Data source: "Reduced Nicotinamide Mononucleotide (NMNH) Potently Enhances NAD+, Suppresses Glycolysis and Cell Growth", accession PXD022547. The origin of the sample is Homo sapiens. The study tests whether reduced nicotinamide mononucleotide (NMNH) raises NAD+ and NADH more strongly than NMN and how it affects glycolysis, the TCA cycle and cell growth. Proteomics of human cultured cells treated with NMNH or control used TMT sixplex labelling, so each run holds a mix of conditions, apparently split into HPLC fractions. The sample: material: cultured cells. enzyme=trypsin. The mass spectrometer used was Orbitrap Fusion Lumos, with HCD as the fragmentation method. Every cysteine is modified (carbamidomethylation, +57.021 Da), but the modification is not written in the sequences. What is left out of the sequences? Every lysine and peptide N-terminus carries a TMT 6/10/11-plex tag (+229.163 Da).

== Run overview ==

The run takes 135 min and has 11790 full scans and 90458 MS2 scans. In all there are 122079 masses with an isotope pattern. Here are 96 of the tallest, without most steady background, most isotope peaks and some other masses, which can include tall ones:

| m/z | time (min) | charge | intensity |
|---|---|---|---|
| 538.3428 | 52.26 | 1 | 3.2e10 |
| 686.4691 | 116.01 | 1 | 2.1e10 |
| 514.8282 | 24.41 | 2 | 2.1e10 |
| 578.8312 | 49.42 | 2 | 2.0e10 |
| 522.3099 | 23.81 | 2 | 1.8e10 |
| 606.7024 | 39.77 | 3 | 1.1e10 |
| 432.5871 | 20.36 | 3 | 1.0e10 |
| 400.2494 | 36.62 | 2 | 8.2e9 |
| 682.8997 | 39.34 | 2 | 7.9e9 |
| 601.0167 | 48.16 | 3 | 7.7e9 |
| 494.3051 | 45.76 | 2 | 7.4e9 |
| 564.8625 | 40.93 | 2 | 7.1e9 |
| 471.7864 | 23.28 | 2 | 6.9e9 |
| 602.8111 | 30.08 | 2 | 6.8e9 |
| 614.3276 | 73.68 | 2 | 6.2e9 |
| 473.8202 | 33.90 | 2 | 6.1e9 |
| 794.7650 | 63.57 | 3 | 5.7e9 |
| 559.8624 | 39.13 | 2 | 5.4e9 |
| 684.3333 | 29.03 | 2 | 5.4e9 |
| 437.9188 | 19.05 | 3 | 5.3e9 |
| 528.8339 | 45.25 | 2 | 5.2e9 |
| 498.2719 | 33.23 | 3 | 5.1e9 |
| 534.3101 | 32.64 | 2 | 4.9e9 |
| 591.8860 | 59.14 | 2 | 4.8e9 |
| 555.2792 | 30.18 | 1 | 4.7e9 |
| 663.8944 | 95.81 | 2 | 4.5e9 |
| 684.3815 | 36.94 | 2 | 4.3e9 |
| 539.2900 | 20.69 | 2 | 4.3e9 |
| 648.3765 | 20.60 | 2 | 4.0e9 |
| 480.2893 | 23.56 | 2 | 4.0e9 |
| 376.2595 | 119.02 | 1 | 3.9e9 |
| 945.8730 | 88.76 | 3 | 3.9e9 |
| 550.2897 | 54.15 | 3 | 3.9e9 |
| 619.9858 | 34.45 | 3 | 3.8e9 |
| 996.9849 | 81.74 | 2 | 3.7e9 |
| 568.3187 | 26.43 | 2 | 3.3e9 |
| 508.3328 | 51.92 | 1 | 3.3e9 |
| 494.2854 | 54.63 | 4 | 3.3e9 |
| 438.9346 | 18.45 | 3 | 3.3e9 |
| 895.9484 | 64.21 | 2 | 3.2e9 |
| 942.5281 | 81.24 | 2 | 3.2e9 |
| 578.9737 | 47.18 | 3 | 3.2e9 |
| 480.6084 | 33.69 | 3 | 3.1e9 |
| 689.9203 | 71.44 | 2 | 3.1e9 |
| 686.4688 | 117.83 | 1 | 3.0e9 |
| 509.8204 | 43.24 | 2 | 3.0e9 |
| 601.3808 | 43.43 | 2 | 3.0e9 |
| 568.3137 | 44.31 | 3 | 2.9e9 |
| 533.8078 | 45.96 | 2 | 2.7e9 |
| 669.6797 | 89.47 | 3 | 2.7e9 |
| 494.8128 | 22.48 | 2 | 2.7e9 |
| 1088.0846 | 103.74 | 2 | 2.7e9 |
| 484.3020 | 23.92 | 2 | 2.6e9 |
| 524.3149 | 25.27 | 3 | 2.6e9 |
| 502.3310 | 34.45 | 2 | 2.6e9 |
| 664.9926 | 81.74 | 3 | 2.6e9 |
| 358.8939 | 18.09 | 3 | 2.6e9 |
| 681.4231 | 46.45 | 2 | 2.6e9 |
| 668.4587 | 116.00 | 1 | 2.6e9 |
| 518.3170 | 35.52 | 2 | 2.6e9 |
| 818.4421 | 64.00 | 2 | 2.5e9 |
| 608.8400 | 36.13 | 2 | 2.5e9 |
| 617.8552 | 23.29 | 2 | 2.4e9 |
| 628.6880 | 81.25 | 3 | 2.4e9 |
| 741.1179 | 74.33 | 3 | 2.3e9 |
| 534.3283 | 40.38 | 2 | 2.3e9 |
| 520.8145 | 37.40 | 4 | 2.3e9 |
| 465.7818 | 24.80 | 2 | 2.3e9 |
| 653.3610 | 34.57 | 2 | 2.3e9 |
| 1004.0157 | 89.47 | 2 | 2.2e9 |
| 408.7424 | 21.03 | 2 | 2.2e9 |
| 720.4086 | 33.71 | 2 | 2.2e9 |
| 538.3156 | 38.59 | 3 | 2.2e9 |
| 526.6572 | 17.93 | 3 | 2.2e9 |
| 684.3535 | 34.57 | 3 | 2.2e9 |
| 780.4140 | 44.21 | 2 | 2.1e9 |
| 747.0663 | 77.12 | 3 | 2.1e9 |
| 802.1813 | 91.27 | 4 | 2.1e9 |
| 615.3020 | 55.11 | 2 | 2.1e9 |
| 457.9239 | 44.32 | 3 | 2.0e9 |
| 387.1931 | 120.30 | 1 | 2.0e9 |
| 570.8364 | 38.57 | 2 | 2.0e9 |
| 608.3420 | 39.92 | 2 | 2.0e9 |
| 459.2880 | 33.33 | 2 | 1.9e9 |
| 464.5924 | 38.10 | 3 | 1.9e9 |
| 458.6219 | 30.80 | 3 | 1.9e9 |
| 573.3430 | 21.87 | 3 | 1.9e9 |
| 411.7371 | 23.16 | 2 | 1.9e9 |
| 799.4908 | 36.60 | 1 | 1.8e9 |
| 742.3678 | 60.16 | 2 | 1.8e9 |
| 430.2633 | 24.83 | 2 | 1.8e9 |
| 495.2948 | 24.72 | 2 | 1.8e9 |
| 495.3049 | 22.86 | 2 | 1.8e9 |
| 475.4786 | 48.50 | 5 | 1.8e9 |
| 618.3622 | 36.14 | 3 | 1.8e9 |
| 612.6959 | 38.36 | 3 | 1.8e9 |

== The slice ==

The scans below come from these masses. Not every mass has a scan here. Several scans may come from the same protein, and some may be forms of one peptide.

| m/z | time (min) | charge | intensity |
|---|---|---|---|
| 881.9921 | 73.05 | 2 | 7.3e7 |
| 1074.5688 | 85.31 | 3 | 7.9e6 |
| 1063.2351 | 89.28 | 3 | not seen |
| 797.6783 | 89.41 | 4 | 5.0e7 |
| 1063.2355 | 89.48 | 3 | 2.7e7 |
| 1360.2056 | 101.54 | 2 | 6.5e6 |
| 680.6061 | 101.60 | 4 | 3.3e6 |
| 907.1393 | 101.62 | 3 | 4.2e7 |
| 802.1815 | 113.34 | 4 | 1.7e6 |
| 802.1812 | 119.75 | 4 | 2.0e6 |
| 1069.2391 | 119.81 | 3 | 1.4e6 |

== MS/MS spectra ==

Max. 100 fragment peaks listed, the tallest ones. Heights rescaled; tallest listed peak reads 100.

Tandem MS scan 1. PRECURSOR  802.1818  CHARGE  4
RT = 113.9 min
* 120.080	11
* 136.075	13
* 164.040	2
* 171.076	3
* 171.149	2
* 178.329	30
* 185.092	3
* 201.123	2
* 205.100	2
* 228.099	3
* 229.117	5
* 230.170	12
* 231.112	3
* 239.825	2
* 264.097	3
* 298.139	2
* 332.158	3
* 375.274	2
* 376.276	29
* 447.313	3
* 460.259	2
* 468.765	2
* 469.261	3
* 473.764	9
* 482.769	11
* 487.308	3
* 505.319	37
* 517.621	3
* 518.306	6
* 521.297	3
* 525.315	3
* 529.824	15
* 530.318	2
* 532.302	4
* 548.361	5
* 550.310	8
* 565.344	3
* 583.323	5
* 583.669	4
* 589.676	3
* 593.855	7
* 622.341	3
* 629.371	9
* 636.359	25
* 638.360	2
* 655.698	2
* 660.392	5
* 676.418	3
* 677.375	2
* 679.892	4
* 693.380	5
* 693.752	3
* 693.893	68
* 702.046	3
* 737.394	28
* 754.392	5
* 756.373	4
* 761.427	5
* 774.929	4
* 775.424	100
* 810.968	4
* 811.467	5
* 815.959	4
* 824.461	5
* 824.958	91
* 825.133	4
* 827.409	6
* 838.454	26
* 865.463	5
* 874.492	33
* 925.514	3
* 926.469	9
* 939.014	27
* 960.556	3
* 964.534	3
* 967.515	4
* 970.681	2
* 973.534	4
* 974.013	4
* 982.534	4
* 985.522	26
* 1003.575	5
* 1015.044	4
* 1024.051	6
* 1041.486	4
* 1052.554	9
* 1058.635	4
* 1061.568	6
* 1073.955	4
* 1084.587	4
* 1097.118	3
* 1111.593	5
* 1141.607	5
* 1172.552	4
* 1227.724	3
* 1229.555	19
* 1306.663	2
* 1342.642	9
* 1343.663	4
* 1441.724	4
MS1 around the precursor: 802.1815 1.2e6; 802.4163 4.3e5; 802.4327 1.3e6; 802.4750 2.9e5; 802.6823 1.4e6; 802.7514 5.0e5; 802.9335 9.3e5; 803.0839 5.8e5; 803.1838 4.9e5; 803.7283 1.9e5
What it could be:
  IKWGDAGAEYVVESTGVFTTMEK, probability 99%
Source protein: Glyceraldehyde-3-phosphate dehydrogenase (GAPDH, P04406)
Fragment ions: 120.080 [imm F], 136.075 [imm Y], 201.123 [int. VE-CO], 229.117 [int. VE], 230.170 [tag ion], 376.276 [y1+], 487.308 [y2-H2O+], 505.319 [y2+], 529.824 [b5++], 565.344 [b6++], 593.855 [b7++], 629.371 [b8++], 636.359 [y3+], 693.893 [b9++], 775.424 [b10++], 815.959 [b11-H2O++], 824.958 [b11++], 838.454 [y5+], 874.492 [b12++], 939.014 [b13++], 967.515 [y6-H2O+], 974.013 [b14-NH3++], 982.534 [b14++], 985.522 [y6+], 1024.051 [b15-H2O++], 1052.554 [b16-H2O++], 1058.635 [b5+], 1061.568 [b16++], 1084.587 [y7+], 1141.607 [y8+]

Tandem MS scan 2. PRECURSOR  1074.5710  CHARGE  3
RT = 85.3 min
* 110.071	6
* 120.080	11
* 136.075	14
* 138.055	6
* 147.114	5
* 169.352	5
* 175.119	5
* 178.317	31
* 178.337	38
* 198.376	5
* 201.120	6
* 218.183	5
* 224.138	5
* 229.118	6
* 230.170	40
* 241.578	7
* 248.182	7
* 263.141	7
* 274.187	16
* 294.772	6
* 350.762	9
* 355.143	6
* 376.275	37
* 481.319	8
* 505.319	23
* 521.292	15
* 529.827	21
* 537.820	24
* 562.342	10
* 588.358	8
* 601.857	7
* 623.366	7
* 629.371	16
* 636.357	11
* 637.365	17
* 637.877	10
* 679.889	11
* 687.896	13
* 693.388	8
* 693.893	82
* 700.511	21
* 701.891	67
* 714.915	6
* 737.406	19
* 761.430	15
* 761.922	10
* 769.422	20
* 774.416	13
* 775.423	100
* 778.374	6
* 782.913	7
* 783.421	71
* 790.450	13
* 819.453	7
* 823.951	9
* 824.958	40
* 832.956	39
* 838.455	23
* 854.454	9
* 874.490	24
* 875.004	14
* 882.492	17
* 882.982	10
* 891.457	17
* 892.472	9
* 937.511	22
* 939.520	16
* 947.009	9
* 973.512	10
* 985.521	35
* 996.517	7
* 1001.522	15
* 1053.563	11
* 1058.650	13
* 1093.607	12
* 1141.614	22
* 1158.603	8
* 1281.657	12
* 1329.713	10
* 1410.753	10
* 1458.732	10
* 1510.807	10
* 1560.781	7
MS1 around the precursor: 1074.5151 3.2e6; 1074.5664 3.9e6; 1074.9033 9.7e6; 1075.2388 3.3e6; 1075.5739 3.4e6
Compared with scan 1, the neutral mass is about 15.99 Da heavier. Recurring here: scan 1's y1+, y2+, y3+, y5+, y6+ and y8+. Moved by the same mass, divided by the ion's charge: that scan's b5++ to 537.820, b7++ to 601.857, b8++ to 637.365, b9++ to 701.891, b10++ to 783.421.
What it could be:
  IKW[Oxidation]GDAGAEYVVESTGVFTTMEK, probability 99%
Source protein: Glyceraldehyde-3-phosphate dehydrogenase (GAPDH, P04406)
Fragment ions: 120.080 [imm F], 136.075 [imm Y], 230.170 [tag ion], 350.762 [b2++], 376.275 [y1+], 505.319 [y2+], 537.820 [b5++], 601.857 [b7++], 636.357 [y3+], 637.365 [b8++], 700.511 [b2+], 701.891 [b9++], 737.406 [y4+], 774.416 [b10-H2O++], 783.421 [b10++], 823.951 [b11-H2O++], 832.956 [b11++], 838.455 [y5+], 882.492 [b12++], 947.009 [b13++], 985.521 [y6+], 1141.614 [y8+], 1458.732 [y11+]

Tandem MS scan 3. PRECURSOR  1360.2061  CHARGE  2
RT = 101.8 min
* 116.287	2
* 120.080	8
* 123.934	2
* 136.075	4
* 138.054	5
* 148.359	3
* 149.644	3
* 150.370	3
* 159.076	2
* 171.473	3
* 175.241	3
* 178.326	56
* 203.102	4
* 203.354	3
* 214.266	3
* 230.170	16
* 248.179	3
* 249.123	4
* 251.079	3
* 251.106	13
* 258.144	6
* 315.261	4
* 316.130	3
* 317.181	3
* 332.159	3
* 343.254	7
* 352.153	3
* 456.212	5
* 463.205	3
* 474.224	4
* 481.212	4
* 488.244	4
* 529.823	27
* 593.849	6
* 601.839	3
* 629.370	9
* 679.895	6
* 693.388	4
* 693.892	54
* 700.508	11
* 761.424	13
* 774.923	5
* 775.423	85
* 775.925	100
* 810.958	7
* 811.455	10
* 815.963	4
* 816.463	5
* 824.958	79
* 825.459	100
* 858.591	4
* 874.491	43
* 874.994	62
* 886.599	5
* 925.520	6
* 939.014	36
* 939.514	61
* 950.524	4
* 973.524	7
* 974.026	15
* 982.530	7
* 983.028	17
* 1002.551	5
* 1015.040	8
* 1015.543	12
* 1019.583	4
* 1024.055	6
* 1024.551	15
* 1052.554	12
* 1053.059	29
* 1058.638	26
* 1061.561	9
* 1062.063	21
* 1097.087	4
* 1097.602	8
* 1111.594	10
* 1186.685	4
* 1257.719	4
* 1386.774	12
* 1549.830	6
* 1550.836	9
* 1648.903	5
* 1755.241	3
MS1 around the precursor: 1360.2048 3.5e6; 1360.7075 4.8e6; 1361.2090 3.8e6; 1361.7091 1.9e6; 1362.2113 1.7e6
Against scan 1, the neutral mass is about 486.30 Da lighter. Recurring here: scan 1's b5+, b10++, b11++, b12++, b13++, b14++ and b16++. Moved by the same mass: that scan's y5+ to 352.153 (y3+ here).
What it could be:
  IKWGDAGAEYVVESTGVFTTM, probability 99%
Source protein: Glyceraldehyde-3-phosphate dehydrogenase (GAPDH, P04406)
Fragment ions: 120.080 [imm F], 136.075 [imm Y], 230.170 [tag ion], 251.106 [y2+], 258.144 [int. TGV], 315.261 [a1+], 343.254 [b1+], 352.153 [y3+], 481.212 [y4-H2O+], 700.508 [b2+], 775.423 [b10++], 775.925 [b10++ iso1], 824.958 [b11++], 825.459 [b11++ iso1], 858.591 [a3+], 874.491 [b12++], 874.994 [b12++ iso1], 886.599 [b3+], 939.014 [b13++], 939.514 [b13++ iso1], 973.524 [b14-H2O++], 974.026 [b14-H2O++ iso1], 982.530 [b14++], 1024.055 [b15-H2O++], 1024.551 [b15-H2O++ iso1], 1052.554 [b16-H2O++], 1053.059 [b16-NH3++], 1058.638 [b5+], 1061.561 [b16++], 1062.063 [b16++ iso1], 1386.774 [b9+], 1549.830 [b10+], 1550.836 [b10+ iso1], 1648.903 [b11+]

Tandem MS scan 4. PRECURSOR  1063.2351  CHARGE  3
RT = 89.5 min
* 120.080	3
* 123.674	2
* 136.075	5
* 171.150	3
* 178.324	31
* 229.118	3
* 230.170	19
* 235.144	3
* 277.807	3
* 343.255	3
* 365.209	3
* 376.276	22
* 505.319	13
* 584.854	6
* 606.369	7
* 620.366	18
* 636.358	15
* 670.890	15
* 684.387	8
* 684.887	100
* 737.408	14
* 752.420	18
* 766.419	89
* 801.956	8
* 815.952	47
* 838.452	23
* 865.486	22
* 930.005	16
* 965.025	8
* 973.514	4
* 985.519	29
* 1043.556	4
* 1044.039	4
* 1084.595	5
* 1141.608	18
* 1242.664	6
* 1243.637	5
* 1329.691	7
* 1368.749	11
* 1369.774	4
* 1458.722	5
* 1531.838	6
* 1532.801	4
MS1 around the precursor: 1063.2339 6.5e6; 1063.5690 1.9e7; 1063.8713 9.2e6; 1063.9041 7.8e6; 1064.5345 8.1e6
Against scan 1, this peptide measures about 18.01 Da lighter. The peaks in common include that scan's y1+, y2+, y3+, y5+, y6+, y7+ and y8+. Shifted by that mass, divided by the ion's charge: that scan's b7++ to 584.854, b8++ to 620.366, b9++ to 684.887, b10++ to 766.419, b11++ to 815.952.
What it could be:
  IKWGD[Dehydrated]AGAEYVVESTGVFTTMEK, probability 80%
  anything else, probability 20%
Source protein: Glyceraldehyde-3-phosphate dehydrogenase (GAPDH, P04406), if the peptide is right
Fragment ions: 120.080 [imm F], 136.075 [imm Y], 229.118 [int. VE], 230.170 [tag ion], 343.255 [b1+], 376.276 [y1+], 505.319 [y2+], 584.854 [b7++], 620.366 [b8++], 636.358 [y3+], 684.887 [b9++], 737.408 [y4+], 766.419 [b10++], 815.952 [b11++], 838.452 [y5+], 865.486 [b12++], 930.005 [b13++], 965.025 [b14-NH3++], 973.514 [b14++], 985.519 [y6+], 1043.556 [b16-H2O++], 1044.039 [b16-NH3++], 1084.595 [y7+], 1141.608 [y8+], 1242.664 [y9+], 1329.691 [y10+], 1368.749 [b9+], 1458.722 [y11+], 1531.838 [b10+]

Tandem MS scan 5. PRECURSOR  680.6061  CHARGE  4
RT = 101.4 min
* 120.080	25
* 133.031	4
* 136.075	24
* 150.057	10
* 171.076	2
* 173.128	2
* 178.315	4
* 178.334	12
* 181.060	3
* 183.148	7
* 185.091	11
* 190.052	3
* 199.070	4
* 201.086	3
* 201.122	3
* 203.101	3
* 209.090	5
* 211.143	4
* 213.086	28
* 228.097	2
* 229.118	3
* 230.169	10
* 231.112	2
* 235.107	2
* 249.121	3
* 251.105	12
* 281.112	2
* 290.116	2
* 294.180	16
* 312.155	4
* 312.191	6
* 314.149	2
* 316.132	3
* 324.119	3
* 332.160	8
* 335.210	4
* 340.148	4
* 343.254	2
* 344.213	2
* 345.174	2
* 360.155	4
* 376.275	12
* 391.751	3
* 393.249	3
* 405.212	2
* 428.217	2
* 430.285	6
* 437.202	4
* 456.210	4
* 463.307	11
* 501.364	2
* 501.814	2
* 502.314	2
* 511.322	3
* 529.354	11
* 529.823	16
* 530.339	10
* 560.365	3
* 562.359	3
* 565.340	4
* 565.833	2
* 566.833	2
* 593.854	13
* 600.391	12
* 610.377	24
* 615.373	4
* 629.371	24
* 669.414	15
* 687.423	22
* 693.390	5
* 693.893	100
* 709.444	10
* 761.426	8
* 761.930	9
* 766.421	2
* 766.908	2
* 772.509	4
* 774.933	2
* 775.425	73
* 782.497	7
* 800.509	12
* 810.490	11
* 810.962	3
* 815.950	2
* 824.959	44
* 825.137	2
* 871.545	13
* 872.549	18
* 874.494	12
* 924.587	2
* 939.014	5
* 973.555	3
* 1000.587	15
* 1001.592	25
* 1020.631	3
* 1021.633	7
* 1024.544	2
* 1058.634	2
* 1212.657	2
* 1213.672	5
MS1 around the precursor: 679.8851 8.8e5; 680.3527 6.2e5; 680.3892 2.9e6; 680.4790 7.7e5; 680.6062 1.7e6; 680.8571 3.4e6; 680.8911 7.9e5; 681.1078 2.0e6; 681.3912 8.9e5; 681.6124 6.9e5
The same neutral mass as scan 3, at another charge and at about the same time. Recurring here: that scan's b1+, b5+, b10++, b11++, b12++, b13++ and y2+.
What it could be:
  IKWGDAGAEYVVESTGVFTTM, probability 99%
Source protein: Glyceraldehyde-3-phosphate dehydrogenase (GAPDH, P04406)
Fragment ions: 120.080 [imm F], 136.075 [imm Y], 150.057 [y1+], 185.091 [int. TT-H2O], 201.086 [int. AE], 201.122 [int. VE-CO], 203.101 [int. TT], 229.118 [int. VE], 230.169 [tag ion], 231.112 [int. FT-H2O], 249.121 [int. FT], 251.105 [y2+], 343.254 [b1+], 345.174 [int. STGV], 405.212 [int. TGVF], 463.307 [b4-H2O++], 529.823 [b5++], 565.340 [b6++], 593.854 [b7++], 629.371 [b8++], 693.893 [b9++], 766.421 [b10-H2O++], 766.908 [b10-NH3++], 775.425 [b10++], 815.950 [b11-H2O++], 824.959 [b11++], 874.494 [b12++], 939.014 [b13++], 1024.544 [b15-NH3++], 1058.634 [b5+]

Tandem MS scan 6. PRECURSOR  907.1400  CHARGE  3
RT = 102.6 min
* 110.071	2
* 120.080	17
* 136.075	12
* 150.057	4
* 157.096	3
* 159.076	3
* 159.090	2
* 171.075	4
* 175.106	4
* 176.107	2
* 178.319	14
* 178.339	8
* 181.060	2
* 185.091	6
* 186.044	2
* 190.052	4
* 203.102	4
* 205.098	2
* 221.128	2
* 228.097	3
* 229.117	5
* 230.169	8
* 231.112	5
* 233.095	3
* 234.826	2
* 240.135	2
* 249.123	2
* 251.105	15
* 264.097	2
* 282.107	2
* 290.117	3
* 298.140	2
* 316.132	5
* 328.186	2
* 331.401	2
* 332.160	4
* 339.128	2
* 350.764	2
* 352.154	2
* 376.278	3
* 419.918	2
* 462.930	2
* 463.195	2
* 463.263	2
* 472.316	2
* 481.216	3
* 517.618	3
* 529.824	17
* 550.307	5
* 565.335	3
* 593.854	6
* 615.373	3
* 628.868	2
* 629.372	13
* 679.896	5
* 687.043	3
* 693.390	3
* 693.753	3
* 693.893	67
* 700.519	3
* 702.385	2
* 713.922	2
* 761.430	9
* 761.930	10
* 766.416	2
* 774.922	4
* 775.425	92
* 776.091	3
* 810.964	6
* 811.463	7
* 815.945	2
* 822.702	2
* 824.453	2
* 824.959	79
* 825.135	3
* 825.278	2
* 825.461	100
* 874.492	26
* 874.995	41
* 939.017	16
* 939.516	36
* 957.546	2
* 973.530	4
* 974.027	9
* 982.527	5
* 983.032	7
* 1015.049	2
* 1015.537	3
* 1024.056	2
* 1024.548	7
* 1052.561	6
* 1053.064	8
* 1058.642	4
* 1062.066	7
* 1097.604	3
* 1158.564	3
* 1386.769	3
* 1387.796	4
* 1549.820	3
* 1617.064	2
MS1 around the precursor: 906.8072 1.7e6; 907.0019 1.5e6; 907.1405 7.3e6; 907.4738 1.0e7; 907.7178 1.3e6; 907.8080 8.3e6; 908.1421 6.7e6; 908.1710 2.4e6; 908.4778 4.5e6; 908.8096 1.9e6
Same neutral mass as scan 3, in a different charge state. Shared peaks include scan 3's b9+, b10++, b11++, b12++, b13++, b14++, y2+ and y3+.
What it could be:
  IKWGDAGAEYVVESTGVFTTM, probability 99%
Source protein: Glyceraldehyde-3-phosphate dehydrogenase (GAPDH, P04406)
Fragment ions: 120.080 [imm F], 136.075 [imm Y], 150.057 [y1+], 157.096 [int. GV], 159.076 [int. TG], 159.090 [imm W], 175.106 [int. TT-CO], 185.091 [int. TT-H2O], 203.102 [int. TT], 221.128 [int. FT-CO], 229.117 [int. VE], 230.169 [tag ion], 231.112 [int. FT-H2O], 233.095 [y2-H2O+], 249.123 [int. FT], 251.105 [y2+], 328.186 [int. VVE], 350.764 [b2++], 352.154 [y3+], 472.316 [b4++], 481.216 [y4-H2O+], 529.824 [b5++], 565.335 [b6++], 593.854 [b7++], 629.372 [b8++], 693.893 [b9++], 700.519 [b2+], 766.416 [b10-H2O++], 775.425 [b10++], 815.945 [b11-H2O++], 824.959 [b11++], 825.461 [b11++ iso1], 874.492 [b12++], 874.995 [b12++ iso1], 939.017 [b13++], 973.530 [b14-H2O++], 974.027 [b14-NH3++], 982.527 [b14++], 983.032 [b14++ iso1], 1024.056 [b15-H2O++], 1024.548 [b15-NH3++], 1052.561 [b16-H2O++], 1053.064 [b16-NH3++], 1058.642 [b5+], 1386.769 [b9+]

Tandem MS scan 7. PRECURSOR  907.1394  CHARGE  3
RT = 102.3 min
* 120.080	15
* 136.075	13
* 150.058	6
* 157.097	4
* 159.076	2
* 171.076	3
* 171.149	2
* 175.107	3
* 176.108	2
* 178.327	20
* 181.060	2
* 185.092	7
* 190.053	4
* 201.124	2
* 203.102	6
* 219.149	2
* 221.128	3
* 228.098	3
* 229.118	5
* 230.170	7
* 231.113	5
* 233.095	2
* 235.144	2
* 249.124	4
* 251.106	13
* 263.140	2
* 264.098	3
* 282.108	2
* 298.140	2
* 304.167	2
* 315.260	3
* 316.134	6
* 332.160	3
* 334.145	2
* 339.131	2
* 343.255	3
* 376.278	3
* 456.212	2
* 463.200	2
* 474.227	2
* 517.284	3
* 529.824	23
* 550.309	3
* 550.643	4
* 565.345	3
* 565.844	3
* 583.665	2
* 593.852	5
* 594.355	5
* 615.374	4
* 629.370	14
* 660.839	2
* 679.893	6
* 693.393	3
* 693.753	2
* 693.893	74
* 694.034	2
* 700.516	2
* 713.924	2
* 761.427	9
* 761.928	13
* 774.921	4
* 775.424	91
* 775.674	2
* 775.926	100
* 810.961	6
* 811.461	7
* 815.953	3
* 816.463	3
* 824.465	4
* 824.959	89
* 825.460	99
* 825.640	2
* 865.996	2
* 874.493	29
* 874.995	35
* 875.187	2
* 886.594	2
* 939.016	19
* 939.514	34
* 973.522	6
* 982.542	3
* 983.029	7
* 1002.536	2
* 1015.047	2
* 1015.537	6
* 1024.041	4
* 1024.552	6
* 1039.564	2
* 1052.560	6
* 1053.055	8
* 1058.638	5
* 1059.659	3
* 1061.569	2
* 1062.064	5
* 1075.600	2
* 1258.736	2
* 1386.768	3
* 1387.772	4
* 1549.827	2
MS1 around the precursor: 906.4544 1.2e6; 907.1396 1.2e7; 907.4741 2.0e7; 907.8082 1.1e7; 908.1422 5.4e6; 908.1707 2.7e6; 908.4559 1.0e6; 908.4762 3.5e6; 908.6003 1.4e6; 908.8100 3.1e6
The same neutral mass as scan 5, at another charge. Shared peaks include that scan's b8++, b9++, b10++, b11++, b12++, b13++, y1+ and y2+.
What it could be:
  IKWGDAGAEYVVESTGVFTTM, probability 99%
Source protein: Glyceraldehyde-3-phosphate dehydrogenase (GAPDH, P04406)
Fragment ions: 120.080 [imm F], 136.075 [imm Y], 150.058 [y1+], 157.097 [int. GV], 159.076 [int. TG], 175.107 [int. TT-CO], 185.092 [int. TT-H2O], 201.124 [int. VE-CO], 203.102 [int. TT], 221.128 [int. FT-CO], 229.118 [int. VE], 230.170 [tag ion], 231.113 [int. FT-H2O], 233.095 [y2-H2O+], 235.144 [int. YV-CO], 249.124 [int. FT], 251.106 [y2+], 263.140 [int. YV], 304.167 [int. GVF], 315.260 [a1+], 334.145 [y3-H2O+], 343.255 [b1+], 529.824 [b5++], 565.345 [b6++], 565.844 [b6++ iso1], 593.852 [b7++], 594.355 [b7++ iso1], 629.370 [b8++], 693.893 [b9++], 700.516 [b2+], 775.424 [b10++], 775.926 [b10++ iso1], 815.953 [b11-H2O++], 824.959 [b11++], 825.460 [b11++ iso1], 874.493 [b12++], 874.995 [b12++ iso1], 886.594 [b3+], 939.016 [b13++], 939.514 [b13++ iso1], 973.522 [b14-H2O++], 982.542 [b14++], 1024.041 [b15-H2O++], 1024.552 [b15-NH3++], 1052.560 [b16-H2O++], 1053.055 [b16-NH3++], 1058.638 [b5+], 1061.569 [b16++], 1062.064 [b16++ iso1], 1386.768 [b9+], 1387.772 [b9+ iso1], 1549.827 [b10+]

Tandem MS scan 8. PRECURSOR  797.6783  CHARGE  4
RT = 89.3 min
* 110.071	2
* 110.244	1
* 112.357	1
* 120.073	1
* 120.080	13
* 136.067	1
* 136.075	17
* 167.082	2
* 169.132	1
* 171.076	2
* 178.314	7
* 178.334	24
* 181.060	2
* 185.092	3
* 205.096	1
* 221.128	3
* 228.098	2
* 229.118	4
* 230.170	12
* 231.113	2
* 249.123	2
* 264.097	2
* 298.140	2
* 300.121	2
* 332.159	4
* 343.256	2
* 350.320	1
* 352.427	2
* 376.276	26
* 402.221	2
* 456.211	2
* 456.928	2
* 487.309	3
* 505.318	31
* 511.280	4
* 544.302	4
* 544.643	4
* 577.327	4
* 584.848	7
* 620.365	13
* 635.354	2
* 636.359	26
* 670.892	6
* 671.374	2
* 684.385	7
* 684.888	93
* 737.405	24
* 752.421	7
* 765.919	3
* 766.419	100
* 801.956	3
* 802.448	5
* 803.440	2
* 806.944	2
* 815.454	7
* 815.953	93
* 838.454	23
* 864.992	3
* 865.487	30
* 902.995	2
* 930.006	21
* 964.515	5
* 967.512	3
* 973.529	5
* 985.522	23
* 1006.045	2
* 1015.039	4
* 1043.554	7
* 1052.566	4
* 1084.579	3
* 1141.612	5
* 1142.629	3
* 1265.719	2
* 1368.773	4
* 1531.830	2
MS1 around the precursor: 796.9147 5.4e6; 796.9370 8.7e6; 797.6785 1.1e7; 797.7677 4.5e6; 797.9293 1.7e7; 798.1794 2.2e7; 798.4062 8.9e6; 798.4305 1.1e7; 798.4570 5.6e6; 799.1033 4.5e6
Compared with scan 1, the neutral mass is about 18.01 Da lighter. Shared peaks include that scan's y1+, y2+, y3+, y5+, y6+ and y8+. Moved by the same mass, divided by the ion's charge: that scan's b7++ to 584.848, b8++ to 620.365, b9++ to 684.888, b10++ to 766.419, b11++ to 815.953.
What it could be:
  IKWGD[Dehydrated]AGAEYVVESTGVFTTMEK, probability 80%
  anything else, probability 20%
Source protein: Glyceraldehyde-3-phosphate dehydrogenase (GAPDH, P04406), if the peptide is right
Fragment ions: 120.080 [imm F], 136.075 [imm Y], 221.128 [int. FT-CO], 229.118 [int. VE], 230.170 [tag ion], 231.113 [int. FT-H2O], 249.123 [int. FT], 343.256 [b1+], 376.276 [y1+], 487.309 [y2-H2O+], 505.318 [y2+], 584.848 [b7++], 620.365 [b8++], 636.359 [y3+], 684.888 [b9++], 737.405 [y4+], 766.419 [b10++], 806.944 [b11-H2O++], 815.953 [b11++], 838.454 [y5+], 865.487 [b12++], 930.006 [b13++], 964.515 [b14-H2O++], 967.512 [y6-H2O+], 973.529 [b14++], 985.522 [y6+], 1015.039 [b15-H2O++], 1043.554 [b16-H2O++], 1052.566 [b16++], 1141.612 [y8+], 1368.773 [b9+], 1531.830 [b10+]

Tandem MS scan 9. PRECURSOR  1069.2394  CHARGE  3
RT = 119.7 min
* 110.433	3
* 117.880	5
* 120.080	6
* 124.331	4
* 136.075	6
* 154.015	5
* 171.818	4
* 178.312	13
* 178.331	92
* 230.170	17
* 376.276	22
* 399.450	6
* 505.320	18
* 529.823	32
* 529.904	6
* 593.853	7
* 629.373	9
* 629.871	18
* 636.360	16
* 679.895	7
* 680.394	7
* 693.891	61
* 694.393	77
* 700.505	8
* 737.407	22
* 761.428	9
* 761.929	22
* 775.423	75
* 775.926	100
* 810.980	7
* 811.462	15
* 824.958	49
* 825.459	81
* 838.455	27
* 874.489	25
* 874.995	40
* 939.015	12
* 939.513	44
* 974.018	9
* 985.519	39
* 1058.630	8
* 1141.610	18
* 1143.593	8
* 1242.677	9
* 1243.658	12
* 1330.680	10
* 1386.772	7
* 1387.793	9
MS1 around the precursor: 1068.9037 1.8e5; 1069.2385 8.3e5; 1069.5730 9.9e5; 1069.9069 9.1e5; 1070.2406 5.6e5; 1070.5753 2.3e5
Same neutral mass as scan 1, at another charge, but 6 min later. Recurring here: scan 1's b12++, b13++, y1+, y2+, y3+, y5+, y6+ and y8+.
What it could be:
  IKWGDAGAEYVVESTGVFTTMEK, probability 99%
Source protein: Glyceraldehyde-3-phosphate dehydrogenase (GAPDH, P04406)
Fragment ions: 120.080 [imm F], 136.075 [imm Y], 230.170 [tag ion], 376.276 [y1+], 505.320 [y2+], 529.823 [b5++], 593.853 [b7++], 629.373 [b8++], 636.360 [y3+], 693.891 [b9++], 694.393 [b9++ iso1], 700.505 [b2+], 737.407 [y4+], 775.423 [b10++], 775.926 [b10++ iso1], 824.958 [b11++], 825.459 [b11++ iso1], 838.455 [y5+], 874.489 [b12++], 874.995 [b12++ iso1], 939.015 [b13++], 974.018 [b14-NH3++], 985.519 [y6+], 1058.630 [b5+], 1141.610 [y8+], 1386.772 [b9+]

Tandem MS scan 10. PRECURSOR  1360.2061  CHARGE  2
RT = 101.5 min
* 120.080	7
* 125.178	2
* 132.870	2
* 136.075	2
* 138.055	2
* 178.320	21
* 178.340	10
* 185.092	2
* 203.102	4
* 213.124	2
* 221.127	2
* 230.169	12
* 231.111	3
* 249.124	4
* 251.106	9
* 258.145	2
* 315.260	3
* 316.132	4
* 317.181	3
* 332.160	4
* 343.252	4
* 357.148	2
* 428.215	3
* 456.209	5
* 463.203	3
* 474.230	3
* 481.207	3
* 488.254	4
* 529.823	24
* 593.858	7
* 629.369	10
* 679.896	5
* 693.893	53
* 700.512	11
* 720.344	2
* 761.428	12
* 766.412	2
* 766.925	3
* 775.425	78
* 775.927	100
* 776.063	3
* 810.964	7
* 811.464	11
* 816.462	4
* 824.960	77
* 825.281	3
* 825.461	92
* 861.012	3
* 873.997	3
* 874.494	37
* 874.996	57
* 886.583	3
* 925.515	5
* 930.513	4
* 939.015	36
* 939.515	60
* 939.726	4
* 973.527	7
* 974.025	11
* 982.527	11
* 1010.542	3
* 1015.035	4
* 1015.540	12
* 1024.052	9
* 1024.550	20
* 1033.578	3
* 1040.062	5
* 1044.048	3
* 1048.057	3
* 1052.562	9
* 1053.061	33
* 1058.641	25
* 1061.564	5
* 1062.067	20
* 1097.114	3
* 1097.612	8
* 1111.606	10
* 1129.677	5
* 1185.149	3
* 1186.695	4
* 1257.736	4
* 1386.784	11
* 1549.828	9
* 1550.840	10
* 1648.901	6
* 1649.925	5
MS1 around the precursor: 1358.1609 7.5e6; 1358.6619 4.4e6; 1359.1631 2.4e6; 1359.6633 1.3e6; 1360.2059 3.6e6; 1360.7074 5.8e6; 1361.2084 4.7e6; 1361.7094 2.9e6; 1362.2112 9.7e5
The same precursor as scan 3 and at about the same time. The peaks in common include scan 3's b10++, b11+, b11++, b12++, b13++, b14++, b16++ and y2+.
What it could be:
  IKWGDAGAEYVVESTGVFTTM, probability 99%
Source protein: Glyceraldehyde-3-phosphate dehydrogenase (GAPDH, P04406)
Fragment ions: 120.080 [imm F], 136.075 [imm Y], 185.092 [int. TT-H2O], 203.102 [int. TT], 221.127 [int. FT-CO], 230.169 [tag ion], 231.111 [int. FT-H2O], 249.124 [int. FT], 251.106 [y2+], 258.145 [int. TGV], 315.260 [a1+], 343.252 [b1+], 481.207 [y4-H2O+], 700.512 [b2+], 766.412 [b10-H2O++], 775.425 [b10++], 775.927 [b10++ iso1], 824.960 [b11++], 825.461 [b11++ iso1], 874.494 [b12++], 874.996 [b12++ iso1], 886.583 [b3+], 939.015 [b13++], 939.515 [b13++ iso1], 973.527 [b14-H2O++], 974.025 [b14-NH3++], 982.527 [b14++], 1024.052 [b15-H2O++], 1024.550 [b15-NH3++], 1052.562 [b16-H2O++], 1053.061 [b16-NH3++], 1058.641 [b5+], 1061.564 [b16++], 1129.677 [b6+], 1186.695 [b7+], 1257.736 [b8+], 1386.784 [b9+], 1549.828 [b10+], 1550.840 [b10+ iso1], 1648.901 [b11+]

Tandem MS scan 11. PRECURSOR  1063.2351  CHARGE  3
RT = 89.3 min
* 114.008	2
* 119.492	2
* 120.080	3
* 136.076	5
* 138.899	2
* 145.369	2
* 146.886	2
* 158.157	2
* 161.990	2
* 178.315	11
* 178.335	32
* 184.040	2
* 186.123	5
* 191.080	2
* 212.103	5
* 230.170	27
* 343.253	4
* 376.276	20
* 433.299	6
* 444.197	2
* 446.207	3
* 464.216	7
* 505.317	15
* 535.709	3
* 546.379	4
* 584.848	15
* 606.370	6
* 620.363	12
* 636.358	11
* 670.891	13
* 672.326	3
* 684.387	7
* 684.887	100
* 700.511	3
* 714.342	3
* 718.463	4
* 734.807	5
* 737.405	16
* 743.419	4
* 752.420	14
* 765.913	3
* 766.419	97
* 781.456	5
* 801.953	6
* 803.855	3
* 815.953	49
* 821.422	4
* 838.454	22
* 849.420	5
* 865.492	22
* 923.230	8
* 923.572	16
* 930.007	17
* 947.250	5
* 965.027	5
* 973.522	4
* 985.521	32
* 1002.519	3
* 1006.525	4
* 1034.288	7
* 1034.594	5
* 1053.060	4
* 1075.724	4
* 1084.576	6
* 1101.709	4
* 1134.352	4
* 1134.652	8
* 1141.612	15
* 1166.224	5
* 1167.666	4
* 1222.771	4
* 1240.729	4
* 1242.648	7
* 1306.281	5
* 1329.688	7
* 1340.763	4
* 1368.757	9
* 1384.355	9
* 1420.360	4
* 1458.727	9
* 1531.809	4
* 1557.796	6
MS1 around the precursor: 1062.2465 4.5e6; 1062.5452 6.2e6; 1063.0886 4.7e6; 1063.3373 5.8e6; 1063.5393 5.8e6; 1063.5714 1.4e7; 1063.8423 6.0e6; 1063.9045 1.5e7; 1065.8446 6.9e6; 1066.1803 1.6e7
Relative to scan 9, this peptide measures about 18.01 Da lighter. Shared peaks include scan 9's b2+, y1+, y2+, y3+, y4+, y5+, y6+ and y8+. Shifted by that mass, divided by the ion's charge: scan 9's b7++ to 584.848, b8++ to 620.363, b9+ to 1368.757, b9++ to 684.887, b10++ to 766.419.
What it could be:
  IKWGD[Dehydrated]AGAEYVVESTGVFTTMEK, probability 80%
  anything else, probability 20%
Source protein: Glyceraldehyde-3-phosphate dehydrogenase (GAPDH, P04406), if the peptide is right
Fragment ions: 120.080 [imm F], 136.076 [imm Y], 230.170 [tag ion], 343.253 [b1+], 376.276 [y1+], 505.317 [y2+], 584.848 [b7++], 620.363 [b8++], 636.358 [y3+], 684.887 [b9++], 700.511 [b2+], 737.405 [y4+], 766.419 [b10++], 815.953 [b11++], 821.422 [y5-NH3+], 838.454 [y5+], 865.492 [b12++], 930.007 [b13++], 973.522 [b14++], 985.521 [y6+], 1084.576 [y7+], 1141.612 [y8+], 1242.648 [y9+], 1329.688 [y10+], 1340.763 [a9+], 1368.757 [b9+], 1458.727 [y11+], 1557.796 [y12+]

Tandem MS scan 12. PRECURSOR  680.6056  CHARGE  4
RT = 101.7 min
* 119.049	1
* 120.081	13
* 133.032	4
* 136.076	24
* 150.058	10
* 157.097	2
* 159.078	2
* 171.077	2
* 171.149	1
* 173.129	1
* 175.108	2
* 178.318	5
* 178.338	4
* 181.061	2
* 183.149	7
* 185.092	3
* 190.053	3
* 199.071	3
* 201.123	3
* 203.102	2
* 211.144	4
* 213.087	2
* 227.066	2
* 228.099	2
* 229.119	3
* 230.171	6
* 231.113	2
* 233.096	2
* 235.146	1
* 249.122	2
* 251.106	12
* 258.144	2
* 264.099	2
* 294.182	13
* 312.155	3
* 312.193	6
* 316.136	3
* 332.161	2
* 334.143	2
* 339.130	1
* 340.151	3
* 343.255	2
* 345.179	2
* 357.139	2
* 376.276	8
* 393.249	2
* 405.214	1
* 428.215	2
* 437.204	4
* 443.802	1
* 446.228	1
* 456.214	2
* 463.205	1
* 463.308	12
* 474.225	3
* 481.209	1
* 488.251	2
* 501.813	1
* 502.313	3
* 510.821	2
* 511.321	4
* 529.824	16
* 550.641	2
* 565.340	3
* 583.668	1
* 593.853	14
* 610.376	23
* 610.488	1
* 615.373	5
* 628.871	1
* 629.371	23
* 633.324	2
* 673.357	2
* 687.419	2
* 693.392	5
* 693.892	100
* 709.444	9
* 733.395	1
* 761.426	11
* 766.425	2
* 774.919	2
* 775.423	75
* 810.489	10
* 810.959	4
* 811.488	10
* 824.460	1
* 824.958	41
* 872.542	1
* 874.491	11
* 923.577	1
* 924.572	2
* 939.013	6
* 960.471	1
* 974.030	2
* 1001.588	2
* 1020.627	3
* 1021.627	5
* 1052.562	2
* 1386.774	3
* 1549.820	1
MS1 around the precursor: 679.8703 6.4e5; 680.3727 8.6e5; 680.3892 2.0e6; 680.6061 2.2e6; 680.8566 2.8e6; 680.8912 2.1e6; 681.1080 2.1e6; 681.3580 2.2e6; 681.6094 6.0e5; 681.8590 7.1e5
Same precursor as scan 5 and at about the same time. Recurring here: that scan's b8++, b9++, b10++, b11++, b12++, b13++, y1+ and y2+.
What it could be:
  IKWGDAGAEYVVESTGVFTTM, probability 99%
Source protein: Glyceraldehyde-3-phosphate dehydrogenase (GAPDH, P04406)
Fragment ions: 120.081 [imm F], 136.076 [imm Y], 150.058 [y1+], 157.097 [int. GV], 159.078 [int. TG], 175.108 [int. TT-CO], 185.092 [int. TT-H2O], 201.123 [int. VE-CO], 203.102 [int. TT], 229.119 [int. VE], 230.171 [tag ion], 231.113 [int. FT-H2O], 233.096 [y2-H2O+], 249.122 [int. FT], 251.106 [y2+], 258.144 [int. TGV], 334.143 [y3-H2O+], 343.255 [b1+], 345.179 [int. STGV], 405.214 [int. TGVF], 443.802 [b3++], 463.308 [b4-H2O++], 481.209 [y4-H2O+], 529.824 [b5++], 565.340 [b6++], 593.853 [b7++], 629.371 [b8++], 693.892 [b9++], 766.425 [b10-H2O++], 775.423 [b10++], 824.958 [b11++], 874.491 [b12++], 939.013 [b13++], 1052.562 [b16-H2O++], 1386.774 [b9+]

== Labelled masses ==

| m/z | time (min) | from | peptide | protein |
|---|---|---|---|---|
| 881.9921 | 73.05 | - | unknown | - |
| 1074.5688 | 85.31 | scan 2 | IKW[Oxidation]GDAGAEYVVESTGVFTTMEK | GAPDH |
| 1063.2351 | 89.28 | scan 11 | IKWGD[Dehydrated]AGAEYVVESTGVFTTMEK (uncertain) | GAPDH, if the peptide is right |
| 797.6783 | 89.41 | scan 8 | IKWGD[Dehydrated]AGAEYVVESTGVFTTMEK (uncertain) | GAPDH, if the peptide is right |
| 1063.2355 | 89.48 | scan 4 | IKWGD[Dehydrated]AGAEYVVESTGVFTTMEK (uncertain) | GAPDH, if the peptide is right |
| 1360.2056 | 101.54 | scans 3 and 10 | IKWGDAGAEYVVESTGVFTTM | GAPDH |
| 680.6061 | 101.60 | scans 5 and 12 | IKWGDAGAEYVVESTGVFTTM | GAPDH |
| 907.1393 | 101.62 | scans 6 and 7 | IKWGDAGAEYVVESTGVFTTM | GAPDH |
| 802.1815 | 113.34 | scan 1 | IKWGDAGAEYVVESTGVFTTMEK | GAPDH |
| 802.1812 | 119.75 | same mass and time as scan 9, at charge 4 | IKWGDAGAEYVVESTGVFTTMEK | GAPDH |
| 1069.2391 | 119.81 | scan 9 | IKWGDAGAEYVVESTGVFTTMEK | GAPDH |

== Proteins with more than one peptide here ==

- Scans 1, 2, 3, 5, 6, 7, 9, 10 and 12: 2 peptides of Glyceraldehyde-3-phosphate dehydrogenase (GAPDH, P04406). These scans cover residues 85-107 of its 335 residues. Scans 4, 8 and 11 may belong here too.